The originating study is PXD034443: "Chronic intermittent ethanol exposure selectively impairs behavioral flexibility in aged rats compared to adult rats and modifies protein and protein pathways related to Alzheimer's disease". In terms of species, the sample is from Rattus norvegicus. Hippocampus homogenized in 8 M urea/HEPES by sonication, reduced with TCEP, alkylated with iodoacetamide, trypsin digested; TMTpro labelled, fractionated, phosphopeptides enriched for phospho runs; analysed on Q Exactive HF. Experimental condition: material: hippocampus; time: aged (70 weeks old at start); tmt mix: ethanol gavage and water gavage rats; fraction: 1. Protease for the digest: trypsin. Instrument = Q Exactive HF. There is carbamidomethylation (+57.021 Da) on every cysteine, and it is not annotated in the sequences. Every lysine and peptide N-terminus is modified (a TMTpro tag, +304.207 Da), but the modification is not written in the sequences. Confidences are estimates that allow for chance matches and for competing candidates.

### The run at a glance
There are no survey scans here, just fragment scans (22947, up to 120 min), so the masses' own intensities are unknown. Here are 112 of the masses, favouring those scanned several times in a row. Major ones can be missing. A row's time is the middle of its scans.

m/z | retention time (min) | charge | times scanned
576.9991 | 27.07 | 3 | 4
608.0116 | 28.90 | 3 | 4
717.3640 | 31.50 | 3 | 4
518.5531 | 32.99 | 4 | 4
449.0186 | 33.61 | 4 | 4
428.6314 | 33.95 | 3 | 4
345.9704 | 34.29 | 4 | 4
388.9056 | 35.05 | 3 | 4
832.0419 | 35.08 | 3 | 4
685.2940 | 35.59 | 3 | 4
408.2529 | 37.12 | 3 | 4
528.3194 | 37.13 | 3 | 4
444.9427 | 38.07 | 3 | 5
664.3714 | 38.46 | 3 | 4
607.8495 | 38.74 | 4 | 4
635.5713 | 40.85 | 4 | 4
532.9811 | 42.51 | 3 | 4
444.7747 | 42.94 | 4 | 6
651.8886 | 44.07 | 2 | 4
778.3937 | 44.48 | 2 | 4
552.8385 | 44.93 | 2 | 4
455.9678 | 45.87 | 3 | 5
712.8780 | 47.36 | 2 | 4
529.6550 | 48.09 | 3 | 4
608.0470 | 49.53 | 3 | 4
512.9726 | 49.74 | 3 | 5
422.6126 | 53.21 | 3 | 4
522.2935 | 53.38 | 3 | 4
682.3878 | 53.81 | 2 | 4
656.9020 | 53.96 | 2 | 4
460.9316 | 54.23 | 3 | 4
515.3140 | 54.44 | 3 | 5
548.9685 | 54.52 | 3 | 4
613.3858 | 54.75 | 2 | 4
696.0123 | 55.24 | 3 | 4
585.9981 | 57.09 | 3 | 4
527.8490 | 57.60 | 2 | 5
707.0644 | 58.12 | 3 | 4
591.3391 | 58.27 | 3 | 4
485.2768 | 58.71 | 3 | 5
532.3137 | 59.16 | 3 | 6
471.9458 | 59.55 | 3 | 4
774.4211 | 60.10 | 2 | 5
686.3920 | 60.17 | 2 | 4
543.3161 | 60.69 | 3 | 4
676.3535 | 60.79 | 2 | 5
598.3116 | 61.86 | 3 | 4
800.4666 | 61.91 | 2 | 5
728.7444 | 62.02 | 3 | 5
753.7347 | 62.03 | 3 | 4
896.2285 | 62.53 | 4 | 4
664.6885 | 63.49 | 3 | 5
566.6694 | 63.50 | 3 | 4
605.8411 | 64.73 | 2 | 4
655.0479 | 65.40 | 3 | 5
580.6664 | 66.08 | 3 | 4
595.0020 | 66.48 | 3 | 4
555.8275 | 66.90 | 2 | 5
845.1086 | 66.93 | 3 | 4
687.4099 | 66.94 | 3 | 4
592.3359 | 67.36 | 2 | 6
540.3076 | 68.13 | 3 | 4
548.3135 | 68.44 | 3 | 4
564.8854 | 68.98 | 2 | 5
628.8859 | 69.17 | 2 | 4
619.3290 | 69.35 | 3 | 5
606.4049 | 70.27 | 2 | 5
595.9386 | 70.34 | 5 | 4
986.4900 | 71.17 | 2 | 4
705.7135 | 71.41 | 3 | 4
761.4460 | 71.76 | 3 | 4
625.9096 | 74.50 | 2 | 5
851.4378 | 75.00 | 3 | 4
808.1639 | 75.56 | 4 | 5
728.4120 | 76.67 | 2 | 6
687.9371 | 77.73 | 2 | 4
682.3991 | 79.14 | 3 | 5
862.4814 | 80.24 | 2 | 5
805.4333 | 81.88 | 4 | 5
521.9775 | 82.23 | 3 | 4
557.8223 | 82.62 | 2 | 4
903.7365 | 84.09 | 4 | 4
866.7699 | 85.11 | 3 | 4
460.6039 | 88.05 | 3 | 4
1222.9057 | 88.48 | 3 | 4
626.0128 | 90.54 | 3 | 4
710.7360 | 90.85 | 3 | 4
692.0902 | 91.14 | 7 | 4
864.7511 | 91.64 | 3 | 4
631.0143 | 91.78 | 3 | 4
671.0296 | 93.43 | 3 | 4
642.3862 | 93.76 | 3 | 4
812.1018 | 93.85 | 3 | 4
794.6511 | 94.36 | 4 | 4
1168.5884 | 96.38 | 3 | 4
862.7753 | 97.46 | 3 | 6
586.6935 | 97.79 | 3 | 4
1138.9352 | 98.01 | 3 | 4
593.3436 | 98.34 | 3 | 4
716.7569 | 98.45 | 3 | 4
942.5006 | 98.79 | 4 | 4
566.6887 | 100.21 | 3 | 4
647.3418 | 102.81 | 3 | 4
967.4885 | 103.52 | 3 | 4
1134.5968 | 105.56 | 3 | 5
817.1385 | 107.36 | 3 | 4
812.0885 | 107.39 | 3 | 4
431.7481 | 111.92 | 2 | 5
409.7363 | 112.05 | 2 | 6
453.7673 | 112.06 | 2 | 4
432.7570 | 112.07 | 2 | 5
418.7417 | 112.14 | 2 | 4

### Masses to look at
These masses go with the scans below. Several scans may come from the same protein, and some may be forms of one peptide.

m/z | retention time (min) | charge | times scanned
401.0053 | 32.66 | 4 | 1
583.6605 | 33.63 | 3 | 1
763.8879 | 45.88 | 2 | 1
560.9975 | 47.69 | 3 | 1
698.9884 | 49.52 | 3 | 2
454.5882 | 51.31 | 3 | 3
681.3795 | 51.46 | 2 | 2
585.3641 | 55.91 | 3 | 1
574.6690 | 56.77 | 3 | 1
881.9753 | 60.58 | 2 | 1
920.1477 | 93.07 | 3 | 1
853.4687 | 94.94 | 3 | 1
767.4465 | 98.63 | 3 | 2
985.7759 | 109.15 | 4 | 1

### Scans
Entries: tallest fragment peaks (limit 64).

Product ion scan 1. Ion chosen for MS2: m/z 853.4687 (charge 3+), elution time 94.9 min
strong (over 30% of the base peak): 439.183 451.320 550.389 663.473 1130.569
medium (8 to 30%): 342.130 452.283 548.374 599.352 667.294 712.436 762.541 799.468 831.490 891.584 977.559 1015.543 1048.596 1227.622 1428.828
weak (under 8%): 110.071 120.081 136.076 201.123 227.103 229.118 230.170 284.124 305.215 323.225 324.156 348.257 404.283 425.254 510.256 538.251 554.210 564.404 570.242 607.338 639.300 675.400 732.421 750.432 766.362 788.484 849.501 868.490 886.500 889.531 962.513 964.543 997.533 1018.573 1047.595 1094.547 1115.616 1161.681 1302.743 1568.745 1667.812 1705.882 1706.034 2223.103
Candidate peptides:
1. FFLSSEDPPEDVEVIVK (0.99)
Annotated peaks: b7 at 1130.569; y1 at 451.320; y2 at 550.389; int EDPP at 439.183; y3 at 663.473; int PPEDVE at 667.294; b6 at 1015.543; b3 at 712.436; y4 at 762.541; y10 at 1428.828; b4 at 799.468; y5 at 891.584; b2 at 599.352; b8 at 1227.622; b1 at 452.283; int EDP at 342.130; int PPEDV at 538.251; int PPE at 324.156; Imm-F at 120.081; tag ion at 305.215; b12 at 1667.812; b5 at 886.500; b6-H2O at 997.533; b5-H2O at 868.490; int VE at 229.118; int PEDVE at 570.242; int LS at 201.123; b11 at 1568.745; int PE at 227.103

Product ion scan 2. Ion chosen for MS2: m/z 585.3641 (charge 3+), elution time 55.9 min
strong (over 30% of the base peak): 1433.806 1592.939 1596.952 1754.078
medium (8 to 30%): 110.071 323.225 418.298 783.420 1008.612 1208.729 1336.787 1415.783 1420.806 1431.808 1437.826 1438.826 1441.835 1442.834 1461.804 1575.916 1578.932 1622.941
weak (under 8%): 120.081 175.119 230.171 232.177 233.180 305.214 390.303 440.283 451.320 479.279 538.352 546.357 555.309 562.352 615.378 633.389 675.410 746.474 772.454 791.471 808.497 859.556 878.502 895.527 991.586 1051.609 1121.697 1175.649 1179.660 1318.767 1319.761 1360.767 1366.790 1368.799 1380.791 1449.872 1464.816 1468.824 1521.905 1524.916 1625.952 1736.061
Candidate peptides:
1. IQSILSSGGKR (0.99)
Annotated peaks: parent at 1754.078; y10 at 1336.787; y7 at 1008.612; b1 at 418.298; y9 at 1208.729; y6 at 895.527; b3 at 633.389; tag ion at 305.214; b4 at 746.474; y1 at 175.119; b2 at 546.357; y6-NH3 at 878.502; y5-NH3 at 791.471; y5 at 808.497; a1 at 390.303; b5 at 859.556; y8 at 1121.697; y10-NH3 at 1319.761; y7-NH3 at 991.586; y10-H2O at 1318.767; b3-H2O at 615.378

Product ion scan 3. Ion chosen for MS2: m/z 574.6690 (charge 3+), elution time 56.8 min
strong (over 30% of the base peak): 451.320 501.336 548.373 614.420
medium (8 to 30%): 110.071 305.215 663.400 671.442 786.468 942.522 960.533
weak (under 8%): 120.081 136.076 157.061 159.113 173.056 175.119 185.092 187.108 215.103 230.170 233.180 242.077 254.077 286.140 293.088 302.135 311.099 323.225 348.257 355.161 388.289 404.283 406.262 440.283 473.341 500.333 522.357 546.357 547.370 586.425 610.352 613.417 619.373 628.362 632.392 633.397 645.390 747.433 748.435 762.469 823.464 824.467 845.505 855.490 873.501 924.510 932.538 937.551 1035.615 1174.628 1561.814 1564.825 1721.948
Candidate peptides:
1. PVIGDSSVDPK (0.99)
Annotated peaks: y2 at 548.373; b2 at 501.336; y1 at 451.320; b3 at 614.420; b7-H2O at 942.522; y3 at 663.400; b5 at 786.468; b4 at 671.442; tag ion at 305.215; b7 at 960.533; a2 at 473.341; b6 at 873.501; int IGD at 286.140; b6-H2O at 855.490; a3 at 586.425; int SV-CO at 159.113; b9 at 1174.628; int GD at 173.056; int SV at 187.108; a7 at 932.538; y4 at 762.469; int SVD at 302.135; a6 at 845.505; int VD at 215.103; y3-H2O at 645.390

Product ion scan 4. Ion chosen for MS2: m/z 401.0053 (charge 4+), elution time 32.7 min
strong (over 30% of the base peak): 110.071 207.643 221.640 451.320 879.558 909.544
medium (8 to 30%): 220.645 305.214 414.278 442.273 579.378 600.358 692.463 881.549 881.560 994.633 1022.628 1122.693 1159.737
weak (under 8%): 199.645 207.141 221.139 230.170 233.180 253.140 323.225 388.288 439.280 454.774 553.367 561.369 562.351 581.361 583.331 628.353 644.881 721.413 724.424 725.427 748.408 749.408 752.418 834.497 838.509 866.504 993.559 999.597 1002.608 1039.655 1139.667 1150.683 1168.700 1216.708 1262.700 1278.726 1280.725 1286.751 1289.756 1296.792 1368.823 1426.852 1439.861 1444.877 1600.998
Candidate peptides:
1. LAERLIQK with a sodium ion in place of a proton (+21.982 Da); the site is not settled (0.25)
2. LYISQLQK (0.15)
The fragments do not clearly separate these candidates.
Annotated peaks for the leading candidate: b5 at 909.544; y1 at 451.320; tag ion at 305.214; y2 at 579.378; a7 at 1122.693; a5 at 881.549; b6 at 1022.628; a6 at 994.633; y3 at 692.463; y2-H2O at 561.369; b7 at 1150.683; y2-NH3 at 562.351; parent at 1600.998

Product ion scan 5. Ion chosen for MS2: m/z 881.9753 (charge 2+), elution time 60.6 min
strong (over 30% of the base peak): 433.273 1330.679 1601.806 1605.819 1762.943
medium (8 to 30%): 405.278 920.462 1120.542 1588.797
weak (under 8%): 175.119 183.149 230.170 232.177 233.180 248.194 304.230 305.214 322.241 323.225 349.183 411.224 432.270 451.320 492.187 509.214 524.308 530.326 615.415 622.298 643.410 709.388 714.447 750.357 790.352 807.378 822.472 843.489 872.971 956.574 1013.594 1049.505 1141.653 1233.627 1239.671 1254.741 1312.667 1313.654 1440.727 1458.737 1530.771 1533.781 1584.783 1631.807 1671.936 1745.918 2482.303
Candidate peptides:
1. QPIAEIGQICSSR (0.99)
Annotated peaks: parent at 1762.943; y12 at 1330.679; b1 at 433.273; y10 at 1120.542; a1 at 405.278; y8 at 920.462; b5 at 843.489; y7 at 807.378; tag ion at 305.214; y9 at 1049.505; b3 at 643.410; y11 at 1233.627; y12-NH3 at 1313.654; b4 at 714.447; b6 at 956.574; b8 at 1141.653; y1 at 175.119; a3 at 615.415; y12-H2O at 1312.667; int PIAE at 411.224; y4 at 509.214; parent-H2O²⁺ at 872.971; y5 at 622.298; y4-NH3 at 492.187; b7 at 1013.594; y7-NH3 at 790.352; b2 at 530.326; y3 at 349.183; b9 at 1254.741; y6 at 750.357; int PIAEI at 524.308

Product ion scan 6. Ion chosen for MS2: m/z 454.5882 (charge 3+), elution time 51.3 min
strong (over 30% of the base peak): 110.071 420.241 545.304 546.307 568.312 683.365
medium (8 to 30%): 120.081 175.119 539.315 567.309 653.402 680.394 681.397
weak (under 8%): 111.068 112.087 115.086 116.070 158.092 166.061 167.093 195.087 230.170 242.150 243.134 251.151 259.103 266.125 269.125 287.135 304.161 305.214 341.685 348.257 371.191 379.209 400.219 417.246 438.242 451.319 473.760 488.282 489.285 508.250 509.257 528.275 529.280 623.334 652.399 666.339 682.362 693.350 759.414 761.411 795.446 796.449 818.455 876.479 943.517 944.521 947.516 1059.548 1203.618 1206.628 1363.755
Candidate peptides:
1. DFLHGALER (0.99)
Annotated peaks: Imm-H at 110.071; b1 at 420.241; y5 at 545.304; b2 at 567.309; y1 at 175.119; a2 at 539.315; Imm-F at 120.081; b3 at 680.394; y6 at 682.362; y6²⁺ at 341.685; y2-NH3 at 287.135; y3 at 417.246; a3 at 652.399; y4 at 488.282; int HG at 195.087; int HGA at 266.125; y3-NH3 at 400.219; y1-NH3 at 158.092; y2 at 304.161; tag ion at 305.214; int GAL at 242.150; int LE at 243.134; Imm-R-NH3 at 112.087; int LHGA at 379.209; y7 at 795.446; int LH at 251.151; y5-NH3 at 528.275; int GALE at 371.191; int HG-CO at 167.093

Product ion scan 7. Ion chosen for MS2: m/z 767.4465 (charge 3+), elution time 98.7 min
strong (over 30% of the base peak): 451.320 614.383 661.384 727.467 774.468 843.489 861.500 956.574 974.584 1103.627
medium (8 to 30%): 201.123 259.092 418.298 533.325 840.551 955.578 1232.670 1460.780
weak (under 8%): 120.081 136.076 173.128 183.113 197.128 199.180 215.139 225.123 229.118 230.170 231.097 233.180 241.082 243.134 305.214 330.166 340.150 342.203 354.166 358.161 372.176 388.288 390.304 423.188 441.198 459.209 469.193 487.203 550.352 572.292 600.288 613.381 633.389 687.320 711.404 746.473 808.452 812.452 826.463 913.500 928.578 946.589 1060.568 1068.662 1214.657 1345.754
Candidate peptides:
1. IDQISIEELDIIYK (0.99)
Annotated peaks: y2 at 614.383; b5-H2O at 843.489; b5 at 861.500; b4 at 774.468; y3 at 727.467; b6-H2O at 956.574; b3 at 661.384; y1 at 451.320; b7 at 1103.627; b6 at 974.584; b8 at 1232.670; b10 at 1460.780; b2 at 533.325; int EE at 259.092; y4 at 840.551; b1 at 418.298; int IS at 201.123; y5 at 955.578; a4 at 746.473; int IE at 243.134; int IEE at 372.176; int IS-CO at 173.128; int SIE at 330.166; int EELD at 487.203; tag ion at 305.214; int LD at 229.118; int ELD-H2O at 340.150; int SIEE at 459.209; int EE-H2O at 241.082; a6 at 946.589; int ELD at 358.161; int IEE-H2O at 354.166; Imm-Y at 136.076; int IE-H2O at 225.123; b8-H2O at 1214.657; int IE-CO at 215.139; int EE-CO at 231.097; y6 at 1068.662; b9 at 1345.754; int IS-H2O at 183.113; a3 at 633.389; int LDI at 342.203; a1 at 390.304

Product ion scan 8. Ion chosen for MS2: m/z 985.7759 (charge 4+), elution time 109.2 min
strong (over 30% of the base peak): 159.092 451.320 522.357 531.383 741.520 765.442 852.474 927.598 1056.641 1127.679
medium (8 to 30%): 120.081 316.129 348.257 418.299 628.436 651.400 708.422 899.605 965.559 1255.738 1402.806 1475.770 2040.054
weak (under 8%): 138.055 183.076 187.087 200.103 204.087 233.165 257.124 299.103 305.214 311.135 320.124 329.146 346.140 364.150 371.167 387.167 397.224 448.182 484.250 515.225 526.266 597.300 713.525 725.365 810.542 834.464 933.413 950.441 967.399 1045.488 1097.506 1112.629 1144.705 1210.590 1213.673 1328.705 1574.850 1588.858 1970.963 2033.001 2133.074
Candidate peptides:
1. LLPLWEAQFGDFFNGAQIIFDTFISGGEAK (0.99)
Annotated peaks: b4 at 741.520; y6 at 852.474; b2 at 531.383; b5 at 927.598; b6 at 1056.641; y5 at 765.442; b7 at 1127.679; y2 at 522.357; Imm-W at 159.092; y1 at 451.320; b9 at 1402.806; y7 at 965.559; y4 at 708.422; b8 at 1255.738; Imm-F at 120.081; b1 at 418.299; int WE at 316.129; y3 at 651.400; y11 at 1475.770; a5 at 899.605; b3 at 628.436; b15 at 2040.054; y8 at 1112.629; int PLWE at 526.266; y10 at 1328.705; y12 at 1588.858; int FDT-H2O at 346.140; int PLWEAQ at 725.365; int AQ at 200.103; a4 at 713.525; y6-H2O at 834.464; int FGD at 320.124; y9 at 1213.673; int EAQ at 329.146; b11 at 1574.850; int EAQ-H2O at 311.135; int NGAQ at 371.167; int PLW at 397.224; int WEAQ at 515.225; int WEA at 387.167; int QFGD at 448.182; int FDT at 364.150; tag ion at 305.214; int GAQ at 257.124; int PLWEA at 597.300

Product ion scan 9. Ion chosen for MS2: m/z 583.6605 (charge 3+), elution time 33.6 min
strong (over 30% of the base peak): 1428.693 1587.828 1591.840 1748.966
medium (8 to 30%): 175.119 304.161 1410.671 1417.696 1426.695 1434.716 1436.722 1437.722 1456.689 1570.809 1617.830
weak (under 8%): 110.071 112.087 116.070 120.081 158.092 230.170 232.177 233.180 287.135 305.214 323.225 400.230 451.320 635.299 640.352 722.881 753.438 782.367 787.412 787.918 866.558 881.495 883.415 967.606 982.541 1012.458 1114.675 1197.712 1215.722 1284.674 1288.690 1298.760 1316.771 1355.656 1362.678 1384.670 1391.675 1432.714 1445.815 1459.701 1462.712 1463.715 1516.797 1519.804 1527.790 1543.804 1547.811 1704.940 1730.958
Candidate peptides:
1. KETFTTEER (0.99)
Annotated peaks: parent at 1748.966; y1 at 175.119; y2 at 304.161; b7 at 1445.815; y7 at 883.415; y8 at 1012.458; tag ion at 305.214; b5 at 1215.722; b4 at 1114.675; b6 at 1316.771; y6 at 782.367; Imm-F at 120.081; b6-H2O at 1298.760; b3 at 967.606; b2 at 866.558; y1-NH3 at 158.092; y5 at 635.299; b5-H2O at 1197.712; Imm-R-NH3 at 112.087; y2-NH3 at 287.135

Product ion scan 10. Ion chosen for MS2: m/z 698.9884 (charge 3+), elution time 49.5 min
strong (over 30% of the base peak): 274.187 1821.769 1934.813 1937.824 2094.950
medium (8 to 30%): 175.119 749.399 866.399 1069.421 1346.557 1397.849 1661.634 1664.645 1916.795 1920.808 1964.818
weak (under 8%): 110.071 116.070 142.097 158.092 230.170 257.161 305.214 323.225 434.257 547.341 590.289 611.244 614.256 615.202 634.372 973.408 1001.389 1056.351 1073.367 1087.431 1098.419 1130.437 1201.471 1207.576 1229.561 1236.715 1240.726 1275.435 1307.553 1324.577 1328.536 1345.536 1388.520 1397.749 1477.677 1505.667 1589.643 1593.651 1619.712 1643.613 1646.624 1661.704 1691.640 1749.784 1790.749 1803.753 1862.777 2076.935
Candidate peptides:
1. ELSDQAGSDFENSDVR and a sodium ion in place of a proton (+21.982 Da), position not fixed by the fragments (0.90)
Annotated peaks: y2 at 274.187; b14 at 1821.769; parent at 2094.950; y1 at 175.119; y7 at 866.399; b4 at 749.399; y12 at 1346.557; b9 at 1229.561; y15 at 1661.704; b14-H2O at 1803.753; b1 at 434.257; y2-NH3 at 257.161; y1-NH3 at 158.092; y12-H2O at 1328.536; y5 at 590.289; b2 at 547.341; b11 at 1505.667; b12 at 1619.712; y10-NH3 at 1130.437; tag ion at 305.214; b3 at 634.372; a11 at 1477.677; y11-NH3 at 1201.471

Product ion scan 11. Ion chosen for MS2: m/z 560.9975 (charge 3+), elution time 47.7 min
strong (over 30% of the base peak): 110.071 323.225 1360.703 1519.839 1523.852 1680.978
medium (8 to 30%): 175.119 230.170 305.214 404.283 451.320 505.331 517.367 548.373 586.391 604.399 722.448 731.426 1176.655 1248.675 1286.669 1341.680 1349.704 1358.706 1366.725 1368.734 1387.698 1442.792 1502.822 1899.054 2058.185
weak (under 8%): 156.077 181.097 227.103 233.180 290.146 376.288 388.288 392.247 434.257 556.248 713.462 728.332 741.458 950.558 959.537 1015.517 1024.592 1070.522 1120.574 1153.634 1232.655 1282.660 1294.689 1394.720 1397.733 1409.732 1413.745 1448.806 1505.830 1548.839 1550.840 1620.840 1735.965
Candidate peptides:
1. SLPELDRDK (0.90)
Annotated peaks: parent at 1680.978; y1 at 451.320; tag ion at 305.214; b2 at 505.331; y7 at 1176.655; b4 at 731.426; y3 at 722.448; b1 at 392.247; b6 at 959.537; y5 at 950.558

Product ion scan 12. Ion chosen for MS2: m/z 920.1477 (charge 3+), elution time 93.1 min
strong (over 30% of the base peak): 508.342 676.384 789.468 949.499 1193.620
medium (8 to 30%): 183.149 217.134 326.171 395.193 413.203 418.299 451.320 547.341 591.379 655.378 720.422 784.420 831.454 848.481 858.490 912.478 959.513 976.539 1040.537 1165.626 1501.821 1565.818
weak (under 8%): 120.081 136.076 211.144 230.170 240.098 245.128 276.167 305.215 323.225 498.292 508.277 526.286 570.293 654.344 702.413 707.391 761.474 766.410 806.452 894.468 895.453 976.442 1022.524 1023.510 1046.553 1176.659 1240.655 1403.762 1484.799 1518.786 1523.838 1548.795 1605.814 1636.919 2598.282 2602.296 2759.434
Candidate peptides:
1. LEELCPFPLDSLQQEM[Oxidation]GK (0.99)
Annotated peaks: b5 at 949.499; b7 at 1193.620; b4 at 789.468; b3 at 676.384; y2 at 508.342; int PLD at 326.171; y4 at 784.420; a7 at 1165.626; y3 at 655.378; int PF-CO at 217.134; y3-CH4SO at 591.379; y5 at 912.478; y4-CH4SO at 720.422; y1 at 451.320; y5-CH4SO at 848.481; int PLDS at 413.203; b2 at 547.341; y11 at 1565.818; y6 at 1040.537; b1 at 418.299; y6-CH4SO at 976.539; int PL-CO at 183.149; y11-CH4SO at 1501.821; y6-H2O at 1022.524; y5-NH3 at 895.453; y6-NH3 at 1023.510; tag ion at 305.215; Imm-F at 120.081; int PL at 211.144; b6 at 1046.553; a4 at 761.474; y11-NH3 at 1548.795; int PF at 245.128; int PLDSLQ at 654.344; y5-H2O at 894.468; b9 at 1403.762; y4-H2O at 766.410; int PFPLD at 570.293; b10 at 1518.786; b11 at 1605.814; y8-CH4SO at 1176.659; y8 at 1240.655; int PLDSL at 526.286

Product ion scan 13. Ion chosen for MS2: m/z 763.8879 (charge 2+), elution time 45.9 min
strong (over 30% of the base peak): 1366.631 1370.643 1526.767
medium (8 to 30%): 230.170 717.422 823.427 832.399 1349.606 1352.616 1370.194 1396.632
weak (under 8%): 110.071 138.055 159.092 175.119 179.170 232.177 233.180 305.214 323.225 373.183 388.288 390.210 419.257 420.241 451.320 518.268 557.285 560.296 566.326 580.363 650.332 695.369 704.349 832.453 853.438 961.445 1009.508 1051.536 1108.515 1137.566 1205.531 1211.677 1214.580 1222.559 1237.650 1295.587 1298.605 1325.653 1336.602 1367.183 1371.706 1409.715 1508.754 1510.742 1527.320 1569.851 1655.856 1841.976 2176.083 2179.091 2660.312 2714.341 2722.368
Candidate peptides:
1. NFEQWQSQR (0.90)
Annotated peaks: parent at 1526.767; b4 at 823.427; y6 at 832.399; y1 at 175.119; b3 at 695.369; tag ion at 305.214; y8 at 1108.515; b5 at 1009.508; Imm-W at 159.092; b1 at 419.257; y5 at 704.349; b6 at 1137.566; b2 at 566.326; y7 at 961.445; y3 at 390.210; y3-NH3 at 373.183; y4 at 518.268

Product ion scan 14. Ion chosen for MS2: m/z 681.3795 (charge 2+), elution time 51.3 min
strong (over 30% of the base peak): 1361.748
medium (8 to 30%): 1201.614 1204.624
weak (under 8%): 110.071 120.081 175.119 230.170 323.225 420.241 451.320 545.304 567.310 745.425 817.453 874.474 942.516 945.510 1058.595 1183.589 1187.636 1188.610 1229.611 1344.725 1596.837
The same neutral mass as scan 6, at another charge and at about the same time. The peaks in common include scan 6's b1, b2, y1 and y5.
Candidate peptides:
1. DFLHGALER (0.90)
Annotated peaks: parent at 1361.748; y8 at 942.516; Imm-H at 110.071; y1 at 175.119; b6 at 945.510; b1 at 420.241; b4 at 817.453; b5 at 874.474; b2 at 567.310; Imm-F at 120.081; b7 at 1058.595; b8 at 1187.636; y5 at 545.304

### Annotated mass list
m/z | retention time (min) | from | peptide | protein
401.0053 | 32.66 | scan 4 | LAERLIQK with a sodium ion in place of a proton (+21.982 Da); the site is not settled (only a guess) | Nfs1, if the peptide is right
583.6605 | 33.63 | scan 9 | KETFTTEER | Dhtkd1
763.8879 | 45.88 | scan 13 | NFEQWQSQR | a variant or close relative of Itch
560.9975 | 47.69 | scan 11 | SLPELDRDK | Epb41l1
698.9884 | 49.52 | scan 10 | ELSDQAGSDFENSDVR with a sodium ion in place of a proton (+21.982 Da); the site is not settled | Hspa12a
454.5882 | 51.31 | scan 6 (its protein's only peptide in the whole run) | DFLHGALER | Unc13a (rests on one peptide)
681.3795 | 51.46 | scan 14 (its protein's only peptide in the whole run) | DFLHGALER | Unc13a (rests on one peptide)
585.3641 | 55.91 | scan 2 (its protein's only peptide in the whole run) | IQSILSSGGKR | Gm2a (rests on one peptide)
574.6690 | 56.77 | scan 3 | PVIGDSSVDPK | Dhtkd1
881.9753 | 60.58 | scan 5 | QPIAEIGQICSSR | Nfs1
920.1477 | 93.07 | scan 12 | LEELCPFPLDSLQQEM[Oxidation]GK | Dhtkd1
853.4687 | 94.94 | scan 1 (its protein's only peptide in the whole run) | FFLSSEDPPEDVEVIVK | Apaf1 (rests on one peptide)
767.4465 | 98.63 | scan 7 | IDQISIEELDIIYK | Drg1
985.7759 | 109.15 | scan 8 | LLPLWEAQFGDFFNGAQIIFDTFISGGEAK | Dhtkd1

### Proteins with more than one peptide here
- Scans 3, 8, 9 and 12: 4 peptides of 2-oxoadipate dehydrogenase complex component E1 (Dhtkd1, Q4KLP0). These scans cover residues 155-163, 657-686, 790-800 and 835-852 of its 920 residues.